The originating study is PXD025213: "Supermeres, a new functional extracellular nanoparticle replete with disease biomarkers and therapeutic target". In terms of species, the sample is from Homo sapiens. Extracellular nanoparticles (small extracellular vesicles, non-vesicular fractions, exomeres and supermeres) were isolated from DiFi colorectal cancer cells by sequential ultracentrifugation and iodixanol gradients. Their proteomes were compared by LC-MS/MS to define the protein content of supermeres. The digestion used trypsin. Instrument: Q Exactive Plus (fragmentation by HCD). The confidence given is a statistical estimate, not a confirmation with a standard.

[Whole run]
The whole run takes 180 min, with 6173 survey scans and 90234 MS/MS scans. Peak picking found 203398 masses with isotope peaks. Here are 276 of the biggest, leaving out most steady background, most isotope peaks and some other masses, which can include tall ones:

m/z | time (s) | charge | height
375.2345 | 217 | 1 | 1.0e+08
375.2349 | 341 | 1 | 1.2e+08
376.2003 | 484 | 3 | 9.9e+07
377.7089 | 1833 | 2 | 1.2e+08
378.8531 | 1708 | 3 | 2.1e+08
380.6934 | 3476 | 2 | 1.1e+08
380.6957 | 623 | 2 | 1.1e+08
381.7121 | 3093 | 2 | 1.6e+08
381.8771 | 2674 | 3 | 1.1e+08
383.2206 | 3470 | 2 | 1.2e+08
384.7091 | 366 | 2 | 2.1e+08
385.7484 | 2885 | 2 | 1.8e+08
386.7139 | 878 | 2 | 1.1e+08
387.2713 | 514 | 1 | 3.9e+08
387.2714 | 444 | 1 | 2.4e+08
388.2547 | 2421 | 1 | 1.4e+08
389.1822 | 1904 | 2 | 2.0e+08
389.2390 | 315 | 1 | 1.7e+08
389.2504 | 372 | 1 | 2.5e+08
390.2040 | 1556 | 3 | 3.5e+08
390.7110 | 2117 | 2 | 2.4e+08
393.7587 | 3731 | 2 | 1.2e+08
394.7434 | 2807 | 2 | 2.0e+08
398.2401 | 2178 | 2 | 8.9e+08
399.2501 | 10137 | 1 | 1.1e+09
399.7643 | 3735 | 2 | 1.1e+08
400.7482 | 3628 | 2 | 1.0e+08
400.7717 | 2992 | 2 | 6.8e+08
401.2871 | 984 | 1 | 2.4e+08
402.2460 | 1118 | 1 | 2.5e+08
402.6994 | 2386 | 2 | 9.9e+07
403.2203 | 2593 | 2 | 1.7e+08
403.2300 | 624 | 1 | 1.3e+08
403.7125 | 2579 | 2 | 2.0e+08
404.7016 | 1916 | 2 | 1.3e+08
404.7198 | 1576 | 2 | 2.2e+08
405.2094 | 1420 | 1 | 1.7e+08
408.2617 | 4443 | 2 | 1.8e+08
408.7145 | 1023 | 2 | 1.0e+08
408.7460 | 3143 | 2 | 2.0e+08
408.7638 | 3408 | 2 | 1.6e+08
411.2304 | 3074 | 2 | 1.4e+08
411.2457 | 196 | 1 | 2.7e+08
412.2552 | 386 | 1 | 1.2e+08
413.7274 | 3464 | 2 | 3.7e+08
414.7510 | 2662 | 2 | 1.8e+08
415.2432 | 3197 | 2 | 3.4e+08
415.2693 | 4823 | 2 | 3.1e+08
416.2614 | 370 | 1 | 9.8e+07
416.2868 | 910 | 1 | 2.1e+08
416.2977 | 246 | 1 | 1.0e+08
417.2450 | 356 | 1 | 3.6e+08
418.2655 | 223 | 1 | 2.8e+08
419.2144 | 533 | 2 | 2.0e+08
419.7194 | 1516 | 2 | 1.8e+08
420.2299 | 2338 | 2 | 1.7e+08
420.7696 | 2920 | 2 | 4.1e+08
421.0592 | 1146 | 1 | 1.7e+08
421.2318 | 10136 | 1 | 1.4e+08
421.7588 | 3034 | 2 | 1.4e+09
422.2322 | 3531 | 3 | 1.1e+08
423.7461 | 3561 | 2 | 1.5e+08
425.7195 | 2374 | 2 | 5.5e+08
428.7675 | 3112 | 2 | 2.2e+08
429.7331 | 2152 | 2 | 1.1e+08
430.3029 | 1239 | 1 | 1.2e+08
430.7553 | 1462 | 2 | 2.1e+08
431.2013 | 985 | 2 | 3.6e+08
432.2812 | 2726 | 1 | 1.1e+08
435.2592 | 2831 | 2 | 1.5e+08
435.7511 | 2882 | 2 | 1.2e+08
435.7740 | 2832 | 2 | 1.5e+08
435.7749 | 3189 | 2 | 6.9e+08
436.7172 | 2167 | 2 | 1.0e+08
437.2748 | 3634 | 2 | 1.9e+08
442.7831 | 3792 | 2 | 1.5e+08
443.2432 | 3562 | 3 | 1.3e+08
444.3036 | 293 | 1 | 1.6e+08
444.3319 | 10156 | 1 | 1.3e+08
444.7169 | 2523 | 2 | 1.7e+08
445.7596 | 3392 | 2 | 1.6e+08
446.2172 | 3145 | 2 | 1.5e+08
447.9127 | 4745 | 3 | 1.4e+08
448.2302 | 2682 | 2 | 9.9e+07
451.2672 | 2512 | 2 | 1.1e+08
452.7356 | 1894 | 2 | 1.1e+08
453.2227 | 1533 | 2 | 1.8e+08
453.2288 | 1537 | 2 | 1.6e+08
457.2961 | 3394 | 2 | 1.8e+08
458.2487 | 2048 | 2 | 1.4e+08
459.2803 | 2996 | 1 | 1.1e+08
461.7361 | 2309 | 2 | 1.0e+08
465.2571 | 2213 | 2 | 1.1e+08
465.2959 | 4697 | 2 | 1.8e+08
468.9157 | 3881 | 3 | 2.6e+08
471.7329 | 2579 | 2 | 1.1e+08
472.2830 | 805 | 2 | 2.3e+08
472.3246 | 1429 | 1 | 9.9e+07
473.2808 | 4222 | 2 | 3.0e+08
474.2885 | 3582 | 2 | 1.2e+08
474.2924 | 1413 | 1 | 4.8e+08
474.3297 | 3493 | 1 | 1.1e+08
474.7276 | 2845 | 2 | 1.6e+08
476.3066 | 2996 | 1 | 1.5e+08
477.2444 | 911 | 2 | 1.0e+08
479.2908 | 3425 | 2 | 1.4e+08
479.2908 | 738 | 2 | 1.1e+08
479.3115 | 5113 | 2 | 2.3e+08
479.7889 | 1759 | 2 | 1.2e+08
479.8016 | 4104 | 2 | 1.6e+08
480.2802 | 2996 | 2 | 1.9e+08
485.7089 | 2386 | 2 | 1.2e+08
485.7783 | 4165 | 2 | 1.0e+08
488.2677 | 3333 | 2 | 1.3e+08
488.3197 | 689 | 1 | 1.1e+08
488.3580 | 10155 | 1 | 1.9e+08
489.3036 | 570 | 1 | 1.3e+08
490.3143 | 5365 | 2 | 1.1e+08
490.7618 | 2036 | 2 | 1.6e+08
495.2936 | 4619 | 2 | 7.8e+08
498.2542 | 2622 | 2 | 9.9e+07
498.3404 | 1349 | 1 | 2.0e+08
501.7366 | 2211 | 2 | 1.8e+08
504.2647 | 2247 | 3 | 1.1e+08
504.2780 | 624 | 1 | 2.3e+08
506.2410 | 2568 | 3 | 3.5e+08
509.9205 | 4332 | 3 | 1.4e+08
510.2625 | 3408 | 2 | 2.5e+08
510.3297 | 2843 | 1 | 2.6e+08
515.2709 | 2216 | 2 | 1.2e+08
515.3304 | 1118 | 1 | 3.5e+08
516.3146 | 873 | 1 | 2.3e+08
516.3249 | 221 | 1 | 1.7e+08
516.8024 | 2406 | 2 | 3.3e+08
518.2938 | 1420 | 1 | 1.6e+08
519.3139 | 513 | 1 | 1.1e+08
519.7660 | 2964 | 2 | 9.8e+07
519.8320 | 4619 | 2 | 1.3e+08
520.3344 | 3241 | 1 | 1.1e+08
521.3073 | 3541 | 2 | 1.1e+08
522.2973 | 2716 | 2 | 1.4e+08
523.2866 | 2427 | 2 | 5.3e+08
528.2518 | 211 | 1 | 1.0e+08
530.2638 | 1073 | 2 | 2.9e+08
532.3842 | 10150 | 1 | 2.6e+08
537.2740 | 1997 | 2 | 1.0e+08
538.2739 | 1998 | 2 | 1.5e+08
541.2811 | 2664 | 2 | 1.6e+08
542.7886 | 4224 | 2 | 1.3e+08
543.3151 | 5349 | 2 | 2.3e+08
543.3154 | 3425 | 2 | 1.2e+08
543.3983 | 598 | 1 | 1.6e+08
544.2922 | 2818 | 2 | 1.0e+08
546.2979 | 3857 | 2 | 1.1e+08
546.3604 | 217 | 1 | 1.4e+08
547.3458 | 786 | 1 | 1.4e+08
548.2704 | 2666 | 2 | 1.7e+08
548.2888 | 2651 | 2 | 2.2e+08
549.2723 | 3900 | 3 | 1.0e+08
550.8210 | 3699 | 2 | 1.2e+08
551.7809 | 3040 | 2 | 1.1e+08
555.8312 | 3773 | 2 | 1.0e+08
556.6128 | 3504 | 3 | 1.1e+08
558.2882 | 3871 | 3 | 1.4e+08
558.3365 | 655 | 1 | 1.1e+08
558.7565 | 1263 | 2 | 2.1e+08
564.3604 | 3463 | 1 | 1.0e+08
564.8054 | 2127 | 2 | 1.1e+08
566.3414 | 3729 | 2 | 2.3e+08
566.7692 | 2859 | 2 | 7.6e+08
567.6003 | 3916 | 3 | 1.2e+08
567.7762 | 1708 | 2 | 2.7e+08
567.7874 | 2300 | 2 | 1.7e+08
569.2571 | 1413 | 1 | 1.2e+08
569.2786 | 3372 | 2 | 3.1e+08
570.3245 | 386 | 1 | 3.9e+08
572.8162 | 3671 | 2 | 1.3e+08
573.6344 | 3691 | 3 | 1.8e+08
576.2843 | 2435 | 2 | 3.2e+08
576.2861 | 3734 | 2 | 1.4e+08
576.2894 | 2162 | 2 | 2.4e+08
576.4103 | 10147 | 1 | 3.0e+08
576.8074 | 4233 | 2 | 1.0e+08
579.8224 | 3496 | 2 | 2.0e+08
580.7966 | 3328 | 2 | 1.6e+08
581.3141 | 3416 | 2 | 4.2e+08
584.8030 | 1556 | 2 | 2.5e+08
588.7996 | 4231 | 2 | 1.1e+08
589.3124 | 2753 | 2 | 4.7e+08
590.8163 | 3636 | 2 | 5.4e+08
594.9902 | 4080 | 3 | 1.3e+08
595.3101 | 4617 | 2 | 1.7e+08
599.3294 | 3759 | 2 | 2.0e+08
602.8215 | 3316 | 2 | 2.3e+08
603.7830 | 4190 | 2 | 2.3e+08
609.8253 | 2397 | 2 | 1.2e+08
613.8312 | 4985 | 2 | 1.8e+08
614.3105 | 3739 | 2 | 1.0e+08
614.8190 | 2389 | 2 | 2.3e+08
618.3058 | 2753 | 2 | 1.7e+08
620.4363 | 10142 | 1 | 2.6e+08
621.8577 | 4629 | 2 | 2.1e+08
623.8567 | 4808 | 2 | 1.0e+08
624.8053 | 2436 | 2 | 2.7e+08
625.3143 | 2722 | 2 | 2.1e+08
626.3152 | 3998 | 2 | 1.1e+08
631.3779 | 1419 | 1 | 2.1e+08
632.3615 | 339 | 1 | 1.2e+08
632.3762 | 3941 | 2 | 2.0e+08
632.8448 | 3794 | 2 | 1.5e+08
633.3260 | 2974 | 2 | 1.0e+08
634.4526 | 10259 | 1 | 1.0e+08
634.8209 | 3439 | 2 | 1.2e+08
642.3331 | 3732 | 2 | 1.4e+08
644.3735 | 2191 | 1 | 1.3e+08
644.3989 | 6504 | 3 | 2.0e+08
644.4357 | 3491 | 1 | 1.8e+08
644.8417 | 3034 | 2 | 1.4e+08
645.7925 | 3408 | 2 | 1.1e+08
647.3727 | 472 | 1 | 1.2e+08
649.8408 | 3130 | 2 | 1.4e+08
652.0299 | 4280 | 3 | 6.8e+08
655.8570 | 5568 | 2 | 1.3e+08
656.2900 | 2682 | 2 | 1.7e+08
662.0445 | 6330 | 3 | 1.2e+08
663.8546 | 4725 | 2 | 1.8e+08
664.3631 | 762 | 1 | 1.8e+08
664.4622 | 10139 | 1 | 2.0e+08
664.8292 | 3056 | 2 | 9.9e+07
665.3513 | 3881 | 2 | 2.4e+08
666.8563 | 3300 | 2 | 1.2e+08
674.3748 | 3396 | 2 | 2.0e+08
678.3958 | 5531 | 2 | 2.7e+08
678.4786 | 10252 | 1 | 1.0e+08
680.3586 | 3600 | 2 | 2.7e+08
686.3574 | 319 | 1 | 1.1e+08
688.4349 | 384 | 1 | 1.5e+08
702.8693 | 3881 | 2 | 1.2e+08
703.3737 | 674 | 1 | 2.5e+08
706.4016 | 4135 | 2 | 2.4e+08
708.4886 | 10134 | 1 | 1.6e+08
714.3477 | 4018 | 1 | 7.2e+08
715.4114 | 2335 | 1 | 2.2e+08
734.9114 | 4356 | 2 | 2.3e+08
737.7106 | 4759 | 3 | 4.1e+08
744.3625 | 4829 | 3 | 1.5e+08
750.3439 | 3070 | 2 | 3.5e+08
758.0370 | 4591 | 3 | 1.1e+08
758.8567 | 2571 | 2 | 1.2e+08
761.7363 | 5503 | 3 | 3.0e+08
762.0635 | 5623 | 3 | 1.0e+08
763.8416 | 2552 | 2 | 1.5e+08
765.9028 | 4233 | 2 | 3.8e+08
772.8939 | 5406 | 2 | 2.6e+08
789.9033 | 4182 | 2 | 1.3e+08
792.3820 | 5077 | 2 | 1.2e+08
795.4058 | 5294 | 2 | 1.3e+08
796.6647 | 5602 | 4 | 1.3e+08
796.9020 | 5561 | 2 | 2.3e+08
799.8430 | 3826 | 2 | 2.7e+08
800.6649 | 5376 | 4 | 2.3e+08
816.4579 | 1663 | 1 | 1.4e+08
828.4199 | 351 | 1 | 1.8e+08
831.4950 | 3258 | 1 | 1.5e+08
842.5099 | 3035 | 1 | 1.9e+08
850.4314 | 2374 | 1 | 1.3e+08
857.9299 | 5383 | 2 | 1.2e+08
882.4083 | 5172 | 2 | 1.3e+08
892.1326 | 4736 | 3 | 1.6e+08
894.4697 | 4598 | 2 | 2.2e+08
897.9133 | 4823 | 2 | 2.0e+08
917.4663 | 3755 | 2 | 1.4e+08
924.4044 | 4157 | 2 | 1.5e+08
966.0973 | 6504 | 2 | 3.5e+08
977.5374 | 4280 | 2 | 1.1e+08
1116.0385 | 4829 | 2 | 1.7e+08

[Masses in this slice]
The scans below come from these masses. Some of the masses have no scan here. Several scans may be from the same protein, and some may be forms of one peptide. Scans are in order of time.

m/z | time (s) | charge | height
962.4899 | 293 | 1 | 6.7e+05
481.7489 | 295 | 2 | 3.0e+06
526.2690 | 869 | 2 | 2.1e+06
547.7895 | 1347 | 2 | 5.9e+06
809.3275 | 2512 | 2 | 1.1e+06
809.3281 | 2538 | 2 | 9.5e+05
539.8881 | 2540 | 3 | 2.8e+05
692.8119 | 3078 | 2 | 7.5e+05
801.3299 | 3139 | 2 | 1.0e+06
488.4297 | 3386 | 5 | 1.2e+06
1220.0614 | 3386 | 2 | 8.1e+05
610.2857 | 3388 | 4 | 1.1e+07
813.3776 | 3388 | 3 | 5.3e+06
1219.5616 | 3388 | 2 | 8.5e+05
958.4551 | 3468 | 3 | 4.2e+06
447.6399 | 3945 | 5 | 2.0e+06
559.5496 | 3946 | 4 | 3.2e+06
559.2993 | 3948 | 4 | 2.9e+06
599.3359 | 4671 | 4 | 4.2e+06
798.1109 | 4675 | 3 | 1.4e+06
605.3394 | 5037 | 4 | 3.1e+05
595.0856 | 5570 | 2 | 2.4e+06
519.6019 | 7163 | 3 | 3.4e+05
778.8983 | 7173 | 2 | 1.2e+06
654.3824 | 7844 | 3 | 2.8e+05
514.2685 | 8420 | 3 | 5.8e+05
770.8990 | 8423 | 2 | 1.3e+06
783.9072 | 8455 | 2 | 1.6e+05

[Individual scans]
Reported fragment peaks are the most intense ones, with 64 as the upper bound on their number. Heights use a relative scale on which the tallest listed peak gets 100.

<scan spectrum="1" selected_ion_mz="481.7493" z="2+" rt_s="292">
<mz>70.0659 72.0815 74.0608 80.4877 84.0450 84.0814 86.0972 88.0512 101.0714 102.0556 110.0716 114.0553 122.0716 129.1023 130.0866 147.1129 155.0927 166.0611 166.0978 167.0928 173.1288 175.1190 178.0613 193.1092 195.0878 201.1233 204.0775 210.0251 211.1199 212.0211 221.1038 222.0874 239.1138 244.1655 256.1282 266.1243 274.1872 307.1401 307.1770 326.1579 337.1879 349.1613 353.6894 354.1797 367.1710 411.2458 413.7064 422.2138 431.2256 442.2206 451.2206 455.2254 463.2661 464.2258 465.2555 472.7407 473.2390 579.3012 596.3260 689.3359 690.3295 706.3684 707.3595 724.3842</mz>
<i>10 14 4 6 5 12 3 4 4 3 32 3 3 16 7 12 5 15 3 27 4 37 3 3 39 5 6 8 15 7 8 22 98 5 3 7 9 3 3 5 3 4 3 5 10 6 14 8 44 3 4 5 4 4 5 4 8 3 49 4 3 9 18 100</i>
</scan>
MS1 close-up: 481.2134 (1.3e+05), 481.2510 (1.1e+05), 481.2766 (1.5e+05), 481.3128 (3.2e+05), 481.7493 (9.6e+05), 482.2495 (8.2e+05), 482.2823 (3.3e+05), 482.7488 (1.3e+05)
What it could be:
* THQGQHVR, high
From: Bone morphogenetic protein 4 (BMP4, P12644)
Peak annotations: V immonium (72.08); a1 (74.06); Q-NH3 immonium (84.05); Q immonium (101.07); H immonium (110.07); y1 (175.12); a2 (211.12); b2-H2O (221.10); b2 (239.11); int HQ (266.12); y2 (274.19); b3-H2O (349.16); y6-NH3++ (354.18); b3 (367.17); y3 (411.25); int GQHV (422.21); y7++ (431.23); parent-H2O++ (472.74); parent-NH3++ (473.24); y5-NH3 (579.30); y5 (596.33); y6-NH3 (707.36); y6 (724.38)

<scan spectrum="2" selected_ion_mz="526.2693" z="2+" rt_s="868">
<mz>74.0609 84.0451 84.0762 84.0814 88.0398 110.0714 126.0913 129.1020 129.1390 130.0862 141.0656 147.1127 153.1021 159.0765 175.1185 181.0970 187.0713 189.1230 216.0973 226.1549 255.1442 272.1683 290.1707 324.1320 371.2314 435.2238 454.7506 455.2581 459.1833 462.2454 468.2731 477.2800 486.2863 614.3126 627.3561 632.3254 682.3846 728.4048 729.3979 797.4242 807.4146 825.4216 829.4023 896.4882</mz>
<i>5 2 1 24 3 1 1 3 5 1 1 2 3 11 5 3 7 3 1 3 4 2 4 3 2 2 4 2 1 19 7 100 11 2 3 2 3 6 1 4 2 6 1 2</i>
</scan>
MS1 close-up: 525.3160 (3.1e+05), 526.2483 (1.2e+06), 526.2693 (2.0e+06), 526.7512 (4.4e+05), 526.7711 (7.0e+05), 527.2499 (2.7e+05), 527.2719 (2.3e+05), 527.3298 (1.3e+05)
What it could be:
* SAVIPDYMR, fairly high
From: Bone morphogenetic protein 4 (BMP4, P12644)
Peak annotations: D immonium (88.04); b2-H2O (141.07); b2 (159.08); y1 (175.12); b4 (371.23); b5 (468.27)

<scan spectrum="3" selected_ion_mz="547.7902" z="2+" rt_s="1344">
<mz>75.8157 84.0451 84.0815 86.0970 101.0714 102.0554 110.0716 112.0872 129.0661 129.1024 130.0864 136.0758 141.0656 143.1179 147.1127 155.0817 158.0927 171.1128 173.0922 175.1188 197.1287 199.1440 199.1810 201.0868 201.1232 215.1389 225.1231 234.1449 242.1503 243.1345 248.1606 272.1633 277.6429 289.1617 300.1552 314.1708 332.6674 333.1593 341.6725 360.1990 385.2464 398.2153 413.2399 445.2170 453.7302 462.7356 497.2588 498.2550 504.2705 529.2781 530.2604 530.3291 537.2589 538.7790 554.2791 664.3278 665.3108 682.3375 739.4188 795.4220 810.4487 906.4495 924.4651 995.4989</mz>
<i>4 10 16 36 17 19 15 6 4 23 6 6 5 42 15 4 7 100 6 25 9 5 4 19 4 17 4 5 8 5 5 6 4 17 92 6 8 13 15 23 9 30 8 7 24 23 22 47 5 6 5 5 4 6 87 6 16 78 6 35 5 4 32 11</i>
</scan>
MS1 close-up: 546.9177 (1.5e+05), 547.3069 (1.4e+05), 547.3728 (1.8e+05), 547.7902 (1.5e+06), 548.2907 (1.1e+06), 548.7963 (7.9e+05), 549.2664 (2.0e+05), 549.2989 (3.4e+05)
What it could be:
* VAEIQGHAGGR, high
From: Bone morphogenetic protein 4 (BMP4, P12644)
Peak annotations: E-H2O immonium (84.05); L/I immonium (86.10); Q immonium (101.07); E immonium (102.06); H immonium (110.07); R-NH3 immonium (112.09); int AG (129.07); a2 (143.12); y1-NH3 (158.09); b2 (171.11); int AE-CO (173.09); y1 (175.12); int AE (201.09); int EI-CO (215.14); int EI-H2O (225.12); int IQ (242.15); int EI (243.13); a3 (272.16); y6++ (277.64); y3 (289.16); b3 (300.16); int AEI (314.17); y7-NH3++ (333.16); y7++ (341.67); y4 (360.20); a4 (385.25); y8++ (398.22); b4 (413.24); y9-H2O++ (453.73); y9++ (462.74); y5 (497.26); y10++ (498.26); parent-H2O++ (538.78); y6 (554.28); y7-NH3 (665.31); y7 (682.34); y8 (795.42); y9-H2O (906.45); y9 (924.47); y10 (995.50)

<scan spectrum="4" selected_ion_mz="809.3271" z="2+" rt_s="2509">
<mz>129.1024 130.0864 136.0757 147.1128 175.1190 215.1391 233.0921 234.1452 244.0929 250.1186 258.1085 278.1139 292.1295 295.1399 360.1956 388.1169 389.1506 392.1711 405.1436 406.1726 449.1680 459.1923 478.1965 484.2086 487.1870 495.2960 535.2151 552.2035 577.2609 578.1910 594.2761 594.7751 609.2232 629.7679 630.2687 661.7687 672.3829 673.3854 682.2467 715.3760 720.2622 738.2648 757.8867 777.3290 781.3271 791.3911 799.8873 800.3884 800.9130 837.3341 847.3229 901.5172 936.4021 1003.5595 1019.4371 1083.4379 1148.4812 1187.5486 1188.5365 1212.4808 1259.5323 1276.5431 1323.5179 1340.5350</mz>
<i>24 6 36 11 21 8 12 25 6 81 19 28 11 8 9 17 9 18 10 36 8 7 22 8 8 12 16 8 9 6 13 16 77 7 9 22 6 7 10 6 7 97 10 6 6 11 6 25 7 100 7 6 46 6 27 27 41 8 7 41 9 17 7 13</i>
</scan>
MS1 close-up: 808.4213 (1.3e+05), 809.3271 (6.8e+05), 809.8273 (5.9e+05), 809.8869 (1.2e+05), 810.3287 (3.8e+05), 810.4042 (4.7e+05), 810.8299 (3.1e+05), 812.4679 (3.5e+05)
What it could be:
* NYQEM(+15.99)VVEGC(+57.02)GC(+57.02)R, high
From: Bone morphogenetic protein 4 (BMP4, P12644)
Peak annotations: Y immonium (136.08); y1 (175.12); a2 (250.12); int QE (258.11); b2 (278.11); int YQ (292.13); y3 (392.17); int QEM(+15.99) (405.14); b3 (406.17); b4 (535.22); y4 (552.20); y5 (609.22); y11-H2O++ (661.77); b5 (682.25); y6-H2O (720.26); y6 (738.26); parent-CH4SO++ (777.33); y7 (837.33); y8 (936.40); y9-CH4SO (1019.44); y9 (1083.44); y10-CH4SO (1148.48); y10 (1212.48); y11-CH4SO (1276.54); y11-NH3 (1323.52); y11 (1340.54)

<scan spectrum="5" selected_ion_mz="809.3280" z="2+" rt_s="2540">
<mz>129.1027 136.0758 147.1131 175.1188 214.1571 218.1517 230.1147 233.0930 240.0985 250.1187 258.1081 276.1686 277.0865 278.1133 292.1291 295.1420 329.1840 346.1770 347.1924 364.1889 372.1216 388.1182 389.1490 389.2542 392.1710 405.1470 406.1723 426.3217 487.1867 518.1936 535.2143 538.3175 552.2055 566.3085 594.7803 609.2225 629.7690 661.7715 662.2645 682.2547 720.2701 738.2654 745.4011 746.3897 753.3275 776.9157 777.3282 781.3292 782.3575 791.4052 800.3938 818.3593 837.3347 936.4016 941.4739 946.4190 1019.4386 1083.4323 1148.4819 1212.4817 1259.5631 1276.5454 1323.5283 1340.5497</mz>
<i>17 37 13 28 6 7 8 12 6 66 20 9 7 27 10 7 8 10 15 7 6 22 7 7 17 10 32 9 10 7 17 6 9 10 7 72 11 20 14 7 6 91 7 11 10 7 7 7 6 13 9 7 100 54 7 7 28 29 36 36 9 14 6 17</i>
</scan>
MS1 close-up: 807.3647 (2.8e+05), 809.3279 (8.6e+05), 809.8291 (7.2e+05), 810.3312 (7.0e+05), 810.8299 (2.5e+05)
Same precursor as scan 4. Shared peaks include that scan's y4, y5, y6, y7, y8, y9, y10 and y11.
What it could be:
* NYQEM(+15.99)VVEGC(+57.02)GC(+57.02)R, high
From: Bone morphogenetic protein 4 (BMP4, P12644)
Peak annotations: Y immonium (136.08); y1 (175.12); int QE-CO (230.11); int QE-H2O (240.10); a2 (250.12); int QE (258.11); int EM(+15.99) (277.09); b2 (278.11); int YQ (292.13); int M(+15.99)VV (346.18); b3-NH3 (389.15); y3 (392.17); int QEM(+15.99) (405.15); b3 (406.17); b4-NH3 (518.19); b4 (535.21); y4 (552.21); y5 (609.22); y11-H2O++ (661.77); y11-NH3++ (662.26); b5 (682.25); y6 (738.27); parent-CH4SO++ (777.33); y7 (837.33); y8 (936.40); y9-CH4SO (1019.44); y9 (1083.43); y10-CH4SO (1148.48); y10 (1212.48); y11-CH4SO (1276.55); y11 (1340.55)

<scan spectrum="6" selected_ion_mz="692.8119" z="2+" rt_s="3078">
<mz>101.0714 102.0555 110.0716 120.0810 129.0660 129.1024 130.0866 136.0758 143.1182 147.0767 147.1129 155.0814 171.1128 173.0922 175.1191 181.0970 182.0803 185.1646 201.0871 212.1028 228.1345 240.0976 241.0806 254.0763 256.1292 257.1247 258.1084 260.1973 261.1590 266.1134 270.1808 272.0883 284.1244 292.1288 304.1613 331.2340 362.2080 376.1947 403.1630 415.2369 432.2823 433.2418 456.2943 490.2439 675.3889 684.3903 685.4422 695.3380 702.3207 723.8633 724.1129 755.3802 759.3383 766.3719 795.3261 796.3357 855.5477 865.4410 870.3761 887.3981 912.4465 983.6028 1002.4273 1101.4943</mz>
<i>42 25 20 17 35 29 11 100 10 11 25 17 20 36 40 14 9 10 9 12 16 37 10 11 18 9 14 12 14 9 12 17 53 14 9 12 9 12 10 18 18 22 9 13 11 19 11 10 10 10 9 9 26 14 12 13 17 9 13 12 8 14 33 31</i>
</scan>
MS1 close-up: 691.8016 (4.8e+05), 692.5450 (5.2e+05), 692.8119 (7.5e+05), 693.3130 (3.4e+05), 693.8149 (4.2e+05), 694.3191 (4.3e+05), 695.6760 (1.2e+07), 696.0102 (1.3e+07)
What it could be:
* (+26.02)-EQVDQGPDWER, fairly high
From: Bone morphogenetic protein 4 (BMP4, P12644)
Peak annotations: Q immonium (101.07); E immonium (102.06); y1 (175.12); a2 (256.13); b2-H2O (266.11); b2 (284.12); y2 (304.16); y3 (490.24); y5 (702.32); y6 (759.34); y7-NH3 (870.38); y7 (887.40); y8 (1002.43); y9 (1101.49)

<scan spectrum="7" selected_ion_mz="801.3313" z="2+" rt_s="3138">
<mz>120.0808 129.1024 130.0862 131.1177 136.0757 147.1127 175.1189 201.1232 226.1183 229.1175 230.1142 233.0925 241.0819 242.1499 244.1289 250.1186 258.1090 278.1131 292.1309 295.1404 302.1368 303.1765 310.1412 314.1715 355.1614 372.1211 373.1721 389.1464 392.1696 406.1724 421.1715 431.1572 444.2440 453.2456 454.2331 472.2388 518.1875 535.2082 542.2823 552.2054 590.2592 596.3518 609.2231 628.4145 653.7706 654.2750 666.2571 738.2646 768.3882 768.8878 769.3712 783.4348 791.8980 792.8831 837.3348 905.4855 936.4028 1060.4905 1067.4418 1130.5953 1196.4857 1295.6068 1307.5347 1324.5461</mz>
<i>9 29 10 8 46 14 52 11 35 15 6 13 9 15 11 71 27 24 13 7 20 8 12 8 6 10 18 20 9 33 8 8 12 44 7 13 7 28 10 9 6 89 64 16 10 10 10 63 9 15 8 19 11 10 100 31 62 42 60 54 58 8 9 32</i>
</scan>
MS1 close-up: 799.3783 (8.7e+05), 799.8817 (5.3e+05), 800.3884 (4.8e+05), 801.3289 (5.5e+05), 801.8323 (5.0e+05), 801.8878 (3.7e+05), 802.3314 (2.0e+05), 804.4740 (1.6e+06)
Against scan 4, this peptide measures about 15.99 Da lighter. Shared peaks include that scan's b3, y1, y3, y4, y5, y6, y7 and y8. Shifted by that mass: scan 4's b5 to 666.26, y9 to 1067.44, y10 to 1196.49, y11 to 1324.55.
What it could be:
* NYQEMVVEGC(+57.02)GC(+57.02)R, high
From: Bone morphogenetic protein 4 (BMP4, P12644)
Peak annotations: Y immonium (136.08); y1 (175.12); int VE-CO (201.12); int VE (229.12); int QE-CO (230.11); a2 (250.12); int QE (258.11); b2 (278.11); int YQ (292.13); b3-NH3 (389.15); y3 (392.17); b3 (406.17); int YQE (421.17); b4-NH3 (518.19); y4 (552.21); y5 (609.22); y11-H2O++ (653.77); y11-H2O++ iso1 (654.28); b5 (666.26); y6 (738.26); y7 (837.33); y8 (936.40); y9 (1067.44); y10 (1196.49); y11 (1324.55)

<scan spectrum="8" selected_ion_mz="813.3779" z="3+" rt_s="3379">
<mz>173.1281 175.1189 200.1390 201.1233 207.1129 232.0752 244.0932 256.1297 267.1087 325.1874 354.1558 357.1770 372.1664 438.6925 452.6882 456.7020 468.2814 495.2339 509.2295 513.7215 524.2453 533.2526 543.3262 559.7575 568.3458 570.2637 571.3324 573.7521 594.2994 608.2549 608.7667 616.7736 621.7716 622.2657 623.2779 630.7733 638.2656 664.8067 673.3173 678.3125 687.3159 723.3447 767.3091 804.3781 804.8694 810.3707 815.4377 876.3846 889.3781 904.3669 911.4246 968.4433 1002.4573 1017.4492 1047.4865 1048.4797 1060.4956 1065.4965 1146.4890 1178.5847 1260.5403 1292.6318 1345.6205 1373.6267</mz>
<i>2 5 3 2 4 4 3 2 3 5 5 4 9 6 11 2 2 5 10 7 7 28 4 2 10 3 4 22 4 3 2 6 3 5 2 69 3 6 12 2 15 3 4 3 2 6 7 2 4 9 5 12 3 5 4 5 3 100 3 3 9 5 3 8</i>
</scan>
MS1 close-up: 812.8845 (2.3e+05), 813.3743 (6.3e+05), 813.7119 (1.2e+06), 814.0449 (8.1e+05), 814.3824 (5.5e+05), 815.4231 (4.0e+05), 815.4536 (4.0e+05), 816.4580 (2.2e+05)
What it could be:
* SFHHEEHLENIPGTSENSAFR, high
From: Bone morphogenetic protein 4 (BMP4, P12644)
Peak annotations: y1 (175.12); a2 (207.11); int EN (244.09); int PGT (256.13); int HE (267.11); int NIP (325.19); b3-H2O (354.16); int LEN (357.18); b3 (372.17); b7++ (452.69); b4 (509.23); y10-H2O++ (524.25); y10++ (533.25); b9++ (573.75); y5 (594.30); b10-H2O++ (621.77); b10-NH3++ (622.27); b10++ (630.77); b5 (638.27); b11-H2O++ (678.31); b11++ (687.32); y6 (723.34); b6 (767.31); y7 (810.37); b7 (904.37); y8 (911.42); y9 (968.44); b8 (1017.45); y10-H2O (1047.49); y10-NH3 (1048.48); y10 (1065.50); b9 (1146.49); y11 (1178.58); b10 (1260.54); y12 (1292.63); a11 (1345.62); b11 (1373.63)

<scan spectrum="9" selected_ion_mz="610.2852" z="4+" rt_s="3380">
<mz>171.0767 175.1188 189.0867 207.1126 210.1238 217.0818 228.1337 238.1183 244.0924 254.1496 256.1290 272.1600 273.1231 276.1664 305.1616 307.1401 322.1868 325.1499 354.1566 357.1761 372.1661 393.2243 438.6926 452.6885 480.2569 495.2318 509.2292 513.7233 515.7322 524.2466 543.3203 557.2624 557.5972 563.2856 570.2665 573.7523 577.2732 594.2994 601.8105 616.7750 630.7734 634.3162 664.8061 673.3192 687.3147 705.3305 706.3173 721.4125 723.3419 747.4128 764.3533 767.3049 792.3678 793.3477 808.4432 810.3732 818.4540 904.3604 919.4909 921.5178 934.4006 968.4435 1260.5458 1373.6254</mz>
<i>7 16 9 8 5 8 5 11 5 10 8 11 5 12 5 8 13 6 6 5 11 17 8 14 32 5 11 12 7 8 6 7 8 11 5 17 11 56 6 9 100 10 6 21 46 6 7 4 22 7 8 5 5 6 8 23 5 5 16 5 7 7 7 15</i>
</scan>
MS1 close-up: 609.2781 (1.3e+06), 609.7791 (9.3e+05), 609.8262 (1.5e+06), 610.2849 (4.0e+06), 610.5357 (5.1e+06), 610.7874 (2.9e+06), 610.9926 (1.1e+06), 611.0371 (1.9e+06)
Same neutral mass as scan 8, in a different charge state and at about the same time. Shared peaks include that scan's b10++, b11, b11++, y1, y5, y6, y7 and y9.
What it could be:
* SFHHEEHLENIPGTSENSAFR, high
From: Bone morphogenetic protein 4 (BMP4, P12644)
Peak annotations: int TS-H2O (171.08); y1 (175.12); int TS (189.09); a2 (207.11); int SE (217.08); int NI (228.13); int PGT-H2O (238.12); int EN (244.09); int PGT (256.13); y2-NH3 (305.16); y2 (322.19); b3-H2O (354.16); int LEN (357.18); b3 (372.17); y3 (393.22); b7++ (452.69); y4 (480.26); b4 (509.23); y10-H2O++ (524.25); b9++ (573.75); y5-NH3 (577.27); y5 (594.30); b10++ (630.77); b11++ (687.31); y6-H2O (705.33); b19+++ (706.32); y6 (723.34); b13++ (764.35); b6 (767.30); y7-H2O (792.37); y7-NH3 (793.35); y7 (810.37); y9 (968.44); b10 (1260.55); b11 (1373.63)

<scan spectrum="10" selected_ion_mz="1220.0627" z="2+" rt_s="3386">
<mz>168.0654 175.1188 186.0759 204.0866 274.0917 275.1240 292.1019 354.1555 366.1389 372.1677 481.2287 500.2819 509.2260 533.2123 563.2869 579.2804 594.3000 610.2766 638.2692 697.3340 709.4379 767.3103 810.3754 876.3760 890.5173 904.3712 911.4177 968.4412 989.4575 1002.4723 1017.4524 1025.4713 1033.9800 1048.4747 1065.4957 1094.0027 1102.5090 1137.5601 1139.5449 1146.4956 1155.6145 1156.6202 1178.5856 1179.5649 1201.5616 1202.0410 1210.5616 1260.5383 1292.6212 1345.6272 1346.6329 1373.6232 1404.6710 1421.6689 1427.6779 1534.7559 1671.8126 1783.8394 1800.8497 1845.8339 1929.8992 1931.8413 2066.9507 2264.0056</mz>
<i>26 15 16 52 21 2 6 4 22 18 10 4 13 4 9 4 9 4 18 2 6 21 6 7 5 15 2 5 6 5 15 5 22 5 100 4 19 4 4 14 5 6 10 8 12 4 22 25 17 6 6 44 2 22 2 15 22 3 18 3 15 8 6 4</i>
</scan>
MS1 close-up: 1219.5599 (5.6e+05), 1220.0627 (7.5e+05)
What it could be:
* SFHHEEHLENIPGTSENSAFR via the M+1 peak, high
From: Bone morphogenetic protein 4 (BMP4, P12644)
Peak annotations: y1 (175.12); int HH (275.12); b3-H2O (354.16); b3 (372.17); a4 (481.23); b4 (509.23); int HHEE (533.21); y5 (594.30); a5 (610.28); b5 (638.27); b6 (767.31); y7 (810.38); a7 (876.38); b7 (904.37); y8 (911.42); y9 (968.44); a8 (989.46); b8 (1017.45); y18-NH3++ (1025.47); y18++ (1033.98); y10-NH3 (1048.47); y10 (1065.50); y19-NH3++ (1094.00); y19++ (1102.51); b9 (1146.50); y11 (1178.59); parent-H2O++ (1210.56); b10 (1260.54); y12 (1292.62); a11 (1345.63); a11 iso1 (1346.63); b11 (1373.62); y13 (1421.67); y14 (1534.76); y15 (1671.81); y16-NH3 (1783.84); y16 (1800.85); y17 (1929.90); y18 (2066.95); b20 (2264.01)

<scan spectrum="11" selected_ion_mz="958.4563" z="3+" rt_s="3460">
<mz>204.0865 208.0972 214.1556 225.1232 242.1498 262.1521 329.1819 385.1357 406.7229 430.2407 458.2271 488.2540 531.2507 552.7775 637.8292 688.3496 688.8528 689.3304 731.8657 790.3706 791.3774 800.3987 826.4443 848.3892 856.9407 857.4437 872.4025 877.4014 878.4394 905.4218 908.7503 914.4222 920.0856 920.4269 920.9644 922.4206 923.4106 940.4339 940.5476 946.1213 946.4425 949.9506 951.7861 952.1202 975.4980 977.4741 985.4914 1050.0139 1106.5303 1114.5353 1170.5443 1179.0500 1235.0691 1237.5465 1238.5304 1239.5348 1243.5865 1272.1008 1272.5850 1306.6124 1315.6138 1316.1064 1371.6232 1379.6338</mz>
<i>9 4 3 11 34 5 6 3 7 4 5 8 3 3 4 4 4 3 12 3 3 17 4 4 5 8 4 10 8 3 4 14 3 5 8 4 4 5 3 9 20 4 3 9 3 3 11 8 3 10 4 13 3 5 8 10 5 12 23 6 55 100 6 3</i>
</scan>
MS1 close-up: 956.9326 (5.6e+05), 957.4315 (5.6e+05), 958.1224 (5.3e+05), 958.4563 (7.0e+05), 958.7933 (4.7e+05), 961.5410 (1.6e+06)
What it could be:
* LQSGEEEEEQIHSTGLEYPERPASR via the M+2 peak, high
From: Bone morphogenetic protein 4 (BMP4, P12644)
Peak annotations: a2 (214.16); b2-NH3 (225.12); b2 (242.15); y2 (262.15); b3 (329.18); y7++ (406.72); y4 (430.24); y8++ (488.25); y9++ (552.78); y11++ (637.83); y12++ (688.35); y12++ iso1 (688.85); y13++ (731.87); y14++ (800.40); y22+++ (848.39); y15++ (856.94); y15++ iso1 (857.44); y23+++ (877.40); y24+++ (920.09); y24+++ iso1 (920.43); y16++ (920.96); parent-H2O+++ (951.79); parent-NH3+++ (952.12); y8 (975.50); y17++ (985.49); y18++ (1050.01); y19++ (1114.54); y20-NH3++ (1170.54); y20++ (1179.05); y21-NH3++ (1235.07); y21++ (1243.59); y22++ (1272.10); y23-H2O++ (1306.61); y23++ (1315.61); y23++ iso1 (1316.11); y24++ (1379.63)

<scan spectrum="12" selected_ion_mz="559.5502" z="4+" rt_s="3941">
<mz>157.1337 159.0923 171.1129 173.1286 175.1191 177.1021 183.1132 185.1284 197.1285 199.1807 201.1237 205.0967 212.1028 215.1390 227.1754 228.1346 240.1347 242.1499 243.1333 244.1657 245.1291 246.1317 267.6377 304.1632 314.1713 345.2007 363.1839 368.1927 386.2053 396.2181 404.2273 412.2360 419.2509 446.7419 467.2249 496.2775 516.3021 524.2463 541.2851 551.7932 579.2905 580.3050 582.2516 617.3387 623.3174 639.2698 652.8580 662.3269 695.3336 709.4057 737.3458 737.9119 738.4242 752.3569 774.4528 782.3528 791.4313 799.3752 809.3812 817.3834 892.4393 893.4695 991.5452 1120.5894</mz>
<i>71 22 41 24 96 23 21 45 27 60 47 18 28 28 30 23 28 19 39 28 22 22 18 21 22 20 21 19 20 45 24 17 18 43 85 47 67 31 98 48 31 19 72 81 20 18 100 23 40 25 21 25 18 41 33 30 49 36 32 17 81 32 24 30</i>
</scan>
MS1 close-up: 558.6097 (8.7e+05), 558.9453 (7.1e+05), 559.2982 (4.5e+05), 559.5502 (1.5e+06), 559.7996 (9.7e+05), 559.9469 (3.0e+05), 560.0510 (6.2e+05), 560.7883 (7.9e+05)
What it could be:
* EKQPNYGLAIEVTHLHQTR via the M+1 peak, high
From: Bone morphogenetic protein 4 (BMP4, P12644)
Peak annotations: y1 (175.12); b2-H2O (240.13); int GLA (242.15); int AIE (314.17); b3-H2O (368.19); b3 (386.21); y6++ (396.22); y3 (404.23); y7++ (446.74); int EVTH (467.22); y8++ (496.28); y4 (541.29); y9-H2O++ (551.79); b5-H2O (579.29); y10++ (617.34); y11++ (652.86); y12++ (709.41); y13++ (737.91); y6 (791.43); b7-H2O (799.38); b7 (817.38); y8 (991.55); y9 (1120.59)

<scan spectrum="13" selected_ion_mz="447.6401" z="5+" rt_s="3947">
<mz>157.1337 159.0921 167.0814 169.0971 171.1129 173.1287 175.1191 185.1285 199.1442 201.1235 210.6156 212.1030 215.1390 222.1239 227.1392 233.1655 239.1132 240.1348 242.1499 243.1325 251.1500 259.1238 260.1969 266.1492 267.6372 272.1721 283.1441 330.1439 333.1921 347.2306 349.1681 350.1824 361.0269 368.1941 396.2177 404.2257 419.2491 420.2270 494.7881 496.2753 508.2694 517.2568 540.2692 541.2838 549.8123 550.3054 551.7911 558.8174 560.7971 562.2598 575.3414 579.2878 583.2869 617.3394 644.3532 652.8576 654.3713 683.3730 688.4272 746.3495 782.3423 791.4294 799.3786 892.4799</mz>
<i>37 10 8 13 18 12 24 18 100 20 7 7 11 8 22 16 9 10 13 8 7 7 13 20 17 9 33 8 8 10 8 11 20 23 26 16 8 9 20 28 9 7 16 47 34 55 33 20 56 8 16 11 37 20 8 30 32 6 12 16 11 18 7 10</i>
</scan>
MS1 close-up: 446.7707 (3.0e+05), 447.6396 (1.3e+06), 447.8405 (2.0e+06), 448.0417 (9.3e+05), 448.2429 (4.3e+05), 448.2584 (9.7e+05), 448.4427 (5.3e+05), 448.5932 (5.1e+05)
What it could be:
* EKQPNYGLAIEVTHLHQTR, high
From: Bone morphogenetic protein 4 (BMP4, P12644)
Peak annotations: y1 (175.12); b2-H2O (240.13); int GLA (242.15); b3-H2O (368.19); y6++ (396.22); y3 (404.23); y8++ (496.28); y4 (541.28); y9-H2O++ (551.79); y9++ (560.80); b5-H2O (579.29); y10++ (617.34); y11++ (652.86); y5 (654.37); y6 (791.43); b7-H2O (799.38); y7 (892.48)

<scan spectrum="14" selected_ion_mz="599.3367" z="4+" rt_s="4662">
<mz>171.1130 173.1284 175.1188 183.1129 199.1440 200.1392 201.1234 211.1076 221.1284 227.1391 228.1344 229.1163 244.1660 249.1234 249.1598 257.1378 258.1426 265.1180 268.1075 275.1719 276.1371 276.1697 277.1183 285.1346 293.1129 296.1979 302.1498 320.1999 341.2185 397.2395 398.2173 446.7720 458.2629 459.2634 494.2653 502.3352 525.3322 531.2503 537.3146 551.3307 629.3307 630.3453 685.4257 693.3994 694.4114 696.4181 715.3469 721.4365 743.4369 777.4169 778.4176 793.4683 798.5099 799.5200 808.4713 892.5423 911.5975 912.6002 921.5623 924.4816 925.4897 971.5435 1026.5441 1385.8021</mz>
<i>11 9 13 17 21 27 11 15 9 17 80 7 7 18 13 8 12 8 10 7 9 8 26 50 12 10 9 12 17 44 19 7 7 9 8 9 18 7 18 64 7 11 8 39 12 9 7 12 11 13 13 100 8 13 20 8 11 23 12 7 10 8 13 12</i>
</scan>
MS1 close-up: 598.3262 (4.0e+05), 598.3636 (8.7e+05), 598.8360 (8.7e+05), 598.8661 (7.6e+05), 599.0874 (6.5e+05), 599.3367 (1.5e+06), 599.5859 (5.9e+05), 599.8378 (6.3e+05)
What it could be:
* INIYEVM(+15.99)KPPAEVVPGHLITR via the M+2 peak, high
From: Bone morphogenetic protein 4 (BMP4, P12644)
Peak annotations: y1 (175.12); a2 (200.14); b2-NH3 (211.11); b2 (228.13); y2 (276.17); int VVP (296.20); y5++ (320.20); b3 (341.22); y7++ (397.24); y8++ (446.77); y4 (502.34); y17+++ (630.35); y13++ (693.40); y6 (696.42); y7 (793.47); y8 (892.54); y18++ (1026.54); y13 (1385.80)

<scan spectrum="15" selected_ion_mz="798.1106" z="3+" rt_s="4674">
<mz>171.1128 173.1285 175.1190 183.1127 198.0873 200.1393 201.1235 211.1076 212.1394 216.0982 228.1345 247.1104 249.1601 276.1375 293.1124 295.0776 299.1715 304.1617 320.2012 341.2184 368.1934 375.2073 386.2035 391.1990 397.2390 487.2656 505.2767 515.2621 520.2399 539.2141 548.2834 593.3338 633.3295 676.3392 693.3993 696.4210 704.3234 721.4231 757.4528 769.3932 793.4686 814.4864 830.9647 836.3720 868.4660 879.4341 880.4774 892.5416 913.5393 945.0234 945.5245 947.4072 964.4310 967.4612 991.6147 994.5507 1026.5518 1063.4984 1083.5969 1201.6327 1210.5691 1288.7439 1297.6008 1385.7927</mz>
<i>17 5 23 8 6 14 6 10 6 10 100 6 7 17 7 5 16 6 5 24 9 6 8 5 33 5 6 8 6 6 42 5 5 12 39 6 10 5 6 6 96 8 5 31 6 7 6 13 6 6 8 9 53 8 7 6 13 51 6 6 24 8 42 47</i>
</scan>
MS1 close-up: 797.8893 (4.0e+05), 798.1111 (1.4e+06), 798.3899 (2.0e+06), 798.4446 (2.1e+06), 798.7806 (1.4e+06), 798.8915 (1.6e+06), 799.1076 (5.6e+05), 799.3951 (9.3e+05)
What it could be:
* INIYEVM(+15.99)KPPAEVVPGHLITR, high
From: Bone morphogenetic protein 4 (BMP4, P12644)
Peak annotations: y1 (175.12); a2 (200.14); b2-NH3 (211.11); b2 (228.13); int VM(+15.99) (247.11); int M(+15.99)K (276.14); int YE (293.11); y5++ (320.20); b3 (341.22); int VM(+15.99)K (375.21); int NIY (391.20); y7++ (397.24); int NIYE (520.24); int PPAEVV (593.33); b5 (633.33); y13++ (693.40); y6 (696.42); y14++ (757.45); y7 (793.47); y15++ (830.96); b16-H2O++ (868.47); b7 (879.43); y8 (892.54); y17++ (945.02); y17++ iso1 (945.52); y9 (991.61); y18-CH4SO++ (994.55); y18++ (1026.55); b10 (1201.63); y12 (1288.74); y13 (1385.79)

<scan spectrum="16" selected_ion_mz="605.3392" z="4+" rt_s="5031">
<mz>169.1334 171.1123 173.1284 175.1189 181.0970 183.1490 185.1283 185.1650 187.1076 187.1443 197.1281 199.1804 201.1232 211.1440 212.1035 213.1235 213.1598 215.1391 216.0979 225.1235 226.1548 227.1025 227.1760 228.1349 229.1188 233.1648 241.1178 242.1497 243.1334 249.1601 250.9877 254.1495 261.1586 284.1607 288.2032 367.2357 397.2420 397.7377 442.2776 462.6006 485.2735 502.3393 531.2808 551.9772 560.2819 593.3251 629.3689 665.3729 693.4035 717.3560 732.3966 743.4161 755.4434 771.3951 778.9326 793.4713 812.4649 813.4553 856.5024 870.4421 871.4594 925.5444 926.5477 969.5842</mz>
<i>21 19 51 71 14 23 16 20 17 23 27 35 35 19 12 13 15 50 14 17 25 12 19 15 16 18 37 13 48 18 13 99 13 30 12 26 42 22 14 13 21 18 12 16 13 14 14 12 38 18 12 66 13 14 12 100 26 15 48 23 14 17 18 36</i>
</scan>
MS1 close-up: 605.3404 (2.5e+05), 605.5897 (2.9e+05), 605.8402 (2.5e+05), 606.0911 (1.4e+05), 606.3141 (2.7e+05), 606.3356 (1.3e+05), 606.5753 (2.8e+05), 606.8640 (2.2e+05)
What it could be:
* (+26.02)-INIYEVM(+15.99)KPPAEVVPGHLITR, very low
From: Bone morphogenetic protein 4 (BMP4, P12644), if the peptide is right
Peak annotations: y1 (175.12); a2 (226.15); b2 (254.15); b3 (367.24); y7++ (397.24); y13+++ (462.60); y4 (502.34); y13++ (693.40); y7 (793.47)

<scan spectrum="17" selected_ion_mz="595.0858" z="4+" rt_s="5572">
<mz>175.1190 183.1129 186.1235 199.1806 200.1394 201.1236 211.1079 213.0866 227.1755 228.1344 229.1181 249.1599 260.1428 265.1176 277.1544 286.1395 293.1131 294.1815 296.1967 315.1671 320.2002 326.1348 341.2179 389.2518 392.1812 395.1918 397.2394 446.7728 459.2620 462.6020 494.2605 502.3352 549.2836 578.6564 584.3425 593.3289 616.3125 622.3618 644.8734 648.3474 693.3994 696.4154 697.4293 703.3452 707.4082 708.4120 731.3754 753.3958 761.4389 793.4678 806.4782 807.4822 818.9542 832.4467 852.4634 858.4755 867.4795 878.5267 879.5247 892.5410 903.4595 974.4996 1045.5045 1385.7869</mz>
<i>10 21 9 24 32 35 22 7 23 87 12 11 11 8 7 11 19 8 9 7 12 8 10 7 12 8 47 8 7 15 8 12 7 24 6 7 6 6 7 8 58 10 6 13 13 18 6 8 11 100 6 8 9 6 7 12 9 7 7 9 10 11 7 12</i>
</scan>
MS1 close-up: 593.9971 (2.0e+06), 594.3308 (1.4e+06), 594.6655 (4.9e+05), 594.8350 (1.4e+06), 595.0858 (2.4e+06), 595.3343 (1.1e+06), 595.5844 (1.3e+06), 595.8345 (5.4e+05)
What it could be:
* INIYEVMKPPAEVVPGHLITR via the M+1 peak, high
From: Bone morphogenetic protein 4 (BMP4, P12644)
Peak annotations: y1 (175.12); y3-H2O++ (186.12); int LI-CO (199.18); a2 (200.14); int EV-CO (201.12); b2-NH3 (211.11); int LI (227.18); b2 (228.13); int EV (229.12); int IY-CO (249.16); int MK (260.14); int YE-CO (265.12); int IY (277.15); int YE (293.11); int VVP (296.20); y5++ (320.20); b3 (341.22); y3 (389.25); int YEV (392.18); int PPAE (395.19); y7++ (397.24); y8++ (446.77); y13+++ (462.60); int PPAEV (494.26); y4 (502.34); int PPAEVV (593.33); y5-NH3 (622.36); y12++ (644.87); y13++ (693.40); y6 (696.42); y7 (793.47); b15-NH3++ (832.45); y8 (892.54); b8-NH3 (974.50); y13 (1385.79)

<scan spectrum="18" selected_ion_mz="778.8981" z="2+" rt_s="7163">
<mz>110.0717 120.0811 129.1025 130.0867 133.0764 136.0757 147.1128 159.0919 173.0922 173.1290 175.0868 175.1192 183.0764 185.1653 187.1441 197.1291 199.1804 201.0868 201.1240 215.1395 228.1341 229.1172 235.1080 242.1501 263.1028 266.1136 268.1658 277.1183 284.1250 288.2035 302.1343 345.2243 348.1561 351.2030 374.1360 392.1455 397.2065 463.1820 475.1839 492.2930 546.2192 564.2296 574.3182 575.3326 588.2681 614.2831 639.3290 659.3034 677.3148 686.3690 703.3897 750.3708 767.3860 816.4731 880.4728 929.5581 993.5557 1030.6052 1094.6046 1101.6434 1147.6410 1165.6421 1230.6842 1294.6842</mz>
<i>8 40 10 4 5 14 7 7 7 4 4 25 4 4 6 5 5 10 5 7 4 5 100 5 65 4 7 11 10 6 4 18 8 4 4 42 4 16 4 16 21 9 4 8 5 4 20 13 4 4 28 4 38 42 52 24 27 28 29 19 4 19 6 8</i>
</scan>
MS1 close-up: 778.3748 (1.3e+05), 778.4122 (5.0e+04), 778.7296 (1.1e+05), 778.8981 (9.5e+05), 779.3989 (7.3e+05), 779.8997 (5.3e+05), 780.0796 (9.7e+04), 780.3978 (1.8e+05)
What it could be:
* DFEATLLQM(+15.99)FGLR, high
From: Bone morphogenetic protein 4 (BMP4, P12644)
Peak annotations: F immonium (120.08); int AT (173.09); y1 (175.12); int EA-H2O (183.08); int TL-CO (187.14); int TL-H2O (197.13); int EA (201.09); int TL (215.14); a2 (235.11); int LQ (242.15); b2 (263.10); int FE (277.12); int EAT-H2O (284.13); y2 (288.20); int EAT (302.13); y3 (345.22); int FEA (348.16); b3-H2O (374.14); b3 (392.15); b4 (463.18); y4 (492.29); b5-H2O (546.22); b5 (564.23); y10-H2O++ (574.32); y5-CH4SO (575.33); y5 (639.33); b6-H2O (659.30); b6 (677.31); y6-CH4SO (703.39); y6 (767.39); y7-CH4SO (816.47); y7 (880.47); y8-CH4SO (929.56); y8 (993.56); y9-CH4SO (1030.61); y9 (1094.60); y10-CH4SO (1101.64); y10 (1165.64); y11-CH4SO (1230.68); y11 (1294.68)

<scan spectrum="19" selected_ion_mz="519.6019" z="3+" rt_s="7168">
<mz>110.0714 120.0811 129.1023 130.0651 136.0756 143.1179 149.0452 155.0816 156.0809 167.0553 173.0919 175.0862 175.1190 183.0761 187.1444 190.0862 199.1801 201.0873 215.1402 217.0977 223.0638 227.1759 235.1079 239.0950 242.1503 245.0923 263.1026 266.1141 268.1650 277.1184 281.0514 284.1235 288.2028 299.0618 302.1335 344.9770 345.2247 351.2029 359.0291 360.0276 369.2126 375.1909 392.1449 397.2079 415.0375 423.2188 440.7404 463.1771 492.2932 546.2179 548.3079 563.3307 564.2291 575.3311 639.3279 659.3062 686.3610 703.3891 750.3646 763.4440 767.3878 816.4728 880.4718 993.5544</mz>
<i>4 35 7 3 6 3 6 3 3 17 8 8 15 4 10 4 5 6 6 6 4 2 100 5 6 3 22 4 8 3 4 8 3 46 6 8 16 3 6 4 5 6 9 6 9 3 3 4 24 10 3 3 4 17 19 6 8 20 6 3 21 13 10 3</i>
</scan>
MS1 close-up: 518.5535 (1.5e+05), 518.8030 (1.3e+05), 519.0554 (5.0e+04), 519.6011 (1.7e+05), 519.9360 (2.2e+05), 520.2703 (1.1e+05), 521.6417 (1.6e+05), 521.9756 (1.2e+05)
The same neutral mass as scan 18, in a different charge state and at about the same time. Shared peaks include that scan's y1, y2, y3, y4, y5, y6, y7 and y8.
What it could be:
* DFEATLLQM(+15.99)FGLR, high
From: Bone morphogenetic protein 4 (BMP4, P12644)
Peak annotations: F immonium (120.08); int AT-H2O (155.08); int AT (173.09); y1 (175.12); int EA-H2O (183.08); int TL-CO (187.14); int LL-CO (199.18); int EA (201.09); int TL (215.14); int LL (227.18); a2 (235.11); int LQ (242.15); b2-H2O (245.09); b2 (263.10); int FE (277.12); int EAT-H2O (284.12); y2 (288.20); int EAT (302.13); y3 (345.22); b3 (392.14); y7++ (440.74); b4 (463.18); y4 (492.29); b5-H2O (546.22); b5 (564.23); y5-CH4SO (575.33); y5 (639.33); b6-H2O (659.31); y6-CH4SO (703.39); y6-NH3 (750.36); y6 (767.39); y7-CH4SO (816.47); y7 (880.47); y8 (993.55)

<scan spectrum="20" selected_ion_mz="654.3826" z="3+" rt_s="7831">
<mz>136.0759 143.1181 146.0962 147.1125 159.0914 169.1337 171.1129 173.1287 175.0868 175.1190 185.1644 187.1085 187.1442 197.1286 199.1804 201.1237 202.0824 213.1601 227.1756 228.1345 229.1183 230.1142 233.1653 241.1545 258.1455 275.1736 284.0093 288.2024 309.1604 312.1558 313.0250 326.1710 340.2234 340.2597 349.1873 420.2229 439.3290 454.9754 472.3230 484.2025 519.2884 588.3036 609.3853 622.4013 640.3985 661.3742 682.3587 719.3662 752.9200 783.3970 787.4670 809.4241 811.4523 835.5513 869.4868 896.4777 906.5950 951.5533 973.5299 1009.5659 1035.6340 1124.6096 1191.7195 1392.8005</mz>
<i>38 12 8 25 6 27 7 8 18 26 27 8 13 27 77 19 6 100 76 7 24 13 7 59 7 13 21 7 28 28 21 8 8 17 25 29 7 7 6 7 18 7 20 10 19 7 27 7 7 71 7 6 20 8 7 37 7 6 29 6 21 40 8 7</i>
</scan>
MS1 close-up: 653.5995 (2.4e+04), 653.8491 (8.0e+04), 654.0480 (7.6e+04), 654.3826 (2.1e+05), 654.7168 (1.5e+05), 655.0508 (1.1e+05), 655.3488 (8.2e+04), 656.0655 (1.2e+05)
What it could be:
* (+26.02)-TLVTQNSGVEALIHAILR, medium
From: Junction plakoglobin (JUP, P14923), if the peptide is right
Peak annotations: y1 (175.12); a2 (213.16); b2 (241.15); y2 (288.20); b3 (340.22); y4 (472.32); y5 (609.39); b8-H2O (809.42); y15++ (811.45); y7 (835.55); y8 (906.60); y9 (1035.63); y11 (1191.72); y13 (1392.80)

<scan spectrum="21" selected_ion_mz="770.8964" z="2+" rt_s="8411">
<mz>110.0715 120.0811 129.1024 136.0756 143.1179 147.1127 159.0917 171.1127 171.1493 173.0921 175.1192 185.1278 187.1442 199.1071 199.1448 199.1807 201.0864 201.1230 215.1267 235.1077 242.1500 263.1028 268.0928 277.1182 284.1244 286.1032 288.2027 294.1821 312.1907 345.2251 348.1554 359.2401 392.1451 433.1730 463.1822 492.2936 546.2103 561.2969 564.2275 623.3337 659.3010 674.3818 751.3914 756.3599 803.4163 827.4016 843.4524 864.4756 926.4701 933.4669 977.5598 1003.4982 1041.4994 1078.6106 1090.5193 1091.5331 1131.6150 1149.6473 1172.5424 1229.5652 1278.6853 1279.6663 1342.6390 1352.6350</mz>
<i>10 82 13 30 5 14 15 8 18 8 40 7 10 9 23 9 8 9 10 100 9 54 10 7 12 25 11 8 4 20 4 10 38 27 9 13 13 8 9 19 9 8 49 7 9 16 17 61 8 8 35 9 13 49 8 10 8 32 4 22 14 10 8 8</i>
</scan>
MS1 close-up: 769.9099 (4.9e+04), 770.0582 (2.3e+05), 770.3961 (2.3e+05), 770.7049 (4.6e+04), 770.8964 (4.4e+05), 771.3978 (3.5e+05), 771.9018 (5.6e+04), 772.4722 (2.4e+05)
Compared with scan 18, this peptide measures about 16.00 Da lighter. Recurring here: that scan's b2, b3, b4, b5, y1, y2, y3 and y4. Moved by the same mass: scan 18's y5 to 623.33, y6 to 751.39, y7 to 864.48, y8 to 977.56, y9 to 1078.61.
What it could be:
* DFEATLLQMFGLR, high
From: Bone morphogenetic protein 4 (BMP4, P12644)
Peak annotations: F immonium (120.08); int GL-CO (143.12); int GL (171.11); int AT (173.09); y1 (175.12); int EA (201.09); a2 (235.11); int LQ (242.15); b2 (263.10); int FE (277.12); y2 (288.20); y3 (345.23); int FEA (348.16); b3 (392.15); b4 (463.18); y4 (492.29); b5 (564.23); y5 (623.33); b6-H2O (659.30); y6 (751.39); y7 (864.48); y8 (977.56); y9 (1078.61); y10 (1149.65); y11 (1278.69)

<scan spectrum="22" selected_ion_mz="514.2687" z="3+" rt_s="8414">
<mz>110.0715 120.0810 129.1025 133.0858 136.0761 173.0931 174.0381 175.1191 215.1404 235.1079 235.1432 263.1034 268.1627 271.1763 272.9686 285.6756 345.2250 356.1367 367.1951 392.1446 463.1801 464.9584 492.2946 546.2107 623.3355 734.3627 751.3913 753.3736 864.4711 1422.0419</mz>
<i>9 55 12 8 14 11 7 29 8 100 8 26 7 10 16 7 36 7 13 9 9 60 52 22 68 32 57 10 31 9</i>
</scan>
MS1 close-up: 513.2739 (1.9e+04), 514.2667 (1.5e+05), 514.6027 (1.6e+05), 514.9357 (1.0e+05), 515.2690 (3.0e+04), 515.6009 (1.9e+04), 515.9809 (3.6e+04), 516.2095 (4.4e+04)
The same neutral mass as scan 21, in a different charge state and at about the same time. Shared peaks include scan 21's b3, b4, y1, y3, y4, y5, y6 and y7.
What it could be:
* DFEATLLQMFGLR, high
From: Bone morphogenetic protein 4 (BMP4, P12644)
Peak annotations: F immonium (120.08); int AT (173.09); y1 (175.12); int TL (215.14); a2 (235.11); b2 (263.10); y2-NH3 (271.18); y3 (345.23); b3 (392.14); b4 (463.18); y4 (492.29); y5 (623.34); y6-NH3 (734.36); y6 (751.39); y7 (864.47)

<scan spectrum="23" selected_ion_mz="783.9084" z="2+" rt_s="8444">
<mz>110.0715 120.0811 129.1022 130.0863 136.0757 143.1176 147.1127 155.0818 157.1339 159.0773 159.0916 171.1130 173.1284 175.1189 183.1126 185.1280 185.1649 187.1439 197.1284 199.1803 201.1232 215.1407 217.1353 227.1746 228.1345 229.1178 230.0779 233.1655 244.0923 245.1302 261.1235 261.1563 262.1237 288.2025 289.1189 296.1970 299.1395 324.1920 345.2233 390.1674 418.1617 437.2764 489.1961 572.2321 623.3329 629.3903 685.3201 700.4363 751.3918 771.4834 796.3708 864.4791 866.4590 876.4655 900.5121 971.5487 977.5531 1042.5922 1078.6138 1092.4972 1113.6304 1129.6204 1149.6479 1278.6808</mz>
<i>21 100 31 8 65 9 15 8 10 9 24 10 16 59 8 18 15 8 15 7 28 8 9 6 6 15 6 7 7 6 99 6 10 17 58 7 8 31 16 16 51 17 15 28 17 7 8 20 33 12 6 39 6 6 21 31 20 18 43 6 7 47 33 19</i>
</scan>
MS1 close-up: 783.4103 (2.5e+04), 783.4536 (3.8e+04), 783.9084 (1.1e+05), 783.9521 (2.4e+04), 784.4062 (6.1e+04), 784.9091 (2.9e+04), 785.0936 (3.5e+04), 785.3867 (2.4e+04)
Relative to scan 22, this peptide measures about 26.02 Da heavier. Shared peaks include that scan's y1, y3, y5, y6 and y7. Shifted by that mass: that scan's b2 to 289.12, b3 to 418.16, b4 to 489.20.
What it could be:
* (+26.02)-DFEATLLQMFGLR, fairly high
From: Bone morphogenetic protein 4 (BMP4, P12644)
Peak annotations: F immonium (120.08); int GL-CO (143.12); int GL (171.11); y1 (175.12); int TL-CO (187.14); int TL-H2O (197.13); int LL-CO (199.18); int TL (215.14); int LL (227.17); a2 (261.12); y2 (288.20); b2 (289.12); y3 (345.22); a3 (390.17); b3 (418.16); b4 (489.20); b5-H2O (572.23); y5 (623.33); b6-H2O (685.32); y6 (751.39); y7 (864.48); y8 (977.55); y9 (1078.61); y10 (1149.65); y11 (1278.68)

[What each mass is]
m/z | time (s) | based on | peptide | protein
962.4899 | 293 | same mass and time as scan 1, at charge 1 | THQGQHVR | BMP4
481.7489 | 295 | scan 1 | THQGQHVR | BMP4
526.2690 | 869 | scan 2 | SAVIPDYMR | BMP4
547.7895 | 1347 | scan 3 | VAEIQGHAGGR | BMP4
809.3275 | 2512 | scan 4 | NYQEM(+15.99)VVEGC(+57.02)GC(+57.02)R | BMP4
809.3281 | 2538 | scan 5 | NYQEM(+15.99)VVEGC(+57.02)GC(+57.02)R | BMP4
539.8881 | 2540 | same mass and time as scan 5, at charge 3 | NYQEM(+15.99)VVEGC(+57.02)GC(+57.02)R | BMP4
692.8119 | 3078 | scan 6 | (+26.02)-EQVDQGPDWER | BMP4
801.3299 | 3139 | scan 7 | NYQEMVVEGC(+57.02)GC(+57.02)R | BMP4
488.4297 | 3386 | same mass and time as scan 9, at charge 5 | SFHHEEHLENIPGTSENSAFR | BMP4
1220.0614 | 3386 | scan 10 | SFHHEEHLENIPGTSENSAFR via the M+1 peak | BMP4
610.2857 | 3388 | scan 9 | SFHHEEHLENIPGTSENSAFR | BMP4
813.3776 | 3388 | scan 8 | SFHHEEHLENIPGTSENSAFR | BMP4
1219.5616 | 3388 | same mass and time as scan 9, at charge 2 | SFHHEEHLENIPGTSENSAFR | BMP4
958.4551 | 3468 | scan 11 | LQSGEEEEEQIHSTGLEYPERPASR via the M+2 peak | BMP4
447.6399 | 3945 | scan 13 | EKQPNYGLAIEVTHLHQTR | BMP4
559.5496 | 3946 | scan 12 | EKQPNYGLAIEVTHLHQTR via the M+1 peak | BMP4
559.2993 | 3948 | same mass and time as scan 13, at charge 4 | EKQPNYGLAIEVTHLHQTR | BMP4
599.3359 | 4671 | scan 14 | INIYEVM(+15.99)KPPAEVVPGHLITR via the M+2 peak | BMP4
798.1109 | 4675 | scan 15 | INIYEVM(+15.99)KPPAEVVPGHLITR | BMP4
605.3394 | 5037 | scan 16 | (+26.02)-INIYEVM(+15.99)KPPAEVVPGHLITR (only a guess) | BMP4, if the peptide is right
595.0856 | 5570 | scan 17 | INIYEVMKPPAEVVPGHLITR via the M+1 peak | BMP4
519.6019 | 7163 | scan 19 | DFEATLLQM(+15.99)FGLR | BMP4
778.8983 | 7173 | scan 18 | DFEATLLQM(+15.99)FGLR | BMP4
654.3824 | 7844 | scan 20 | (+26.02)-TLVTQNSGVEALIHAILR (uncertain) | JUP, if the peptide is right
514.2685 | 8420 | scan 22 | DFEATLLQMFGLR | BMP4
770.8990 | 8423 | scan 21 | DFEATLLQMFGLR | BMP4
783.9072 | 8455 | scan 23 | (+26.02)-DFEATLLQMFGLR | BMP4

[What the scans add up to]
- Scans 1, 2, 3, 4, 5, 6, 7, 8, 9, 10, 11, 12, 13, 14, 15, 17, 18, 19, 21, 22 and 23: 10 peptides of Bone morphogenetic protein 4 (BMP4, P12644). These scans cover residues 35-45, 56-68, 76-84, 89-113, 119-139, 163-173, 178-198, 227-253 and 396-408 of its 408 residues. Scan 16 may belong here too.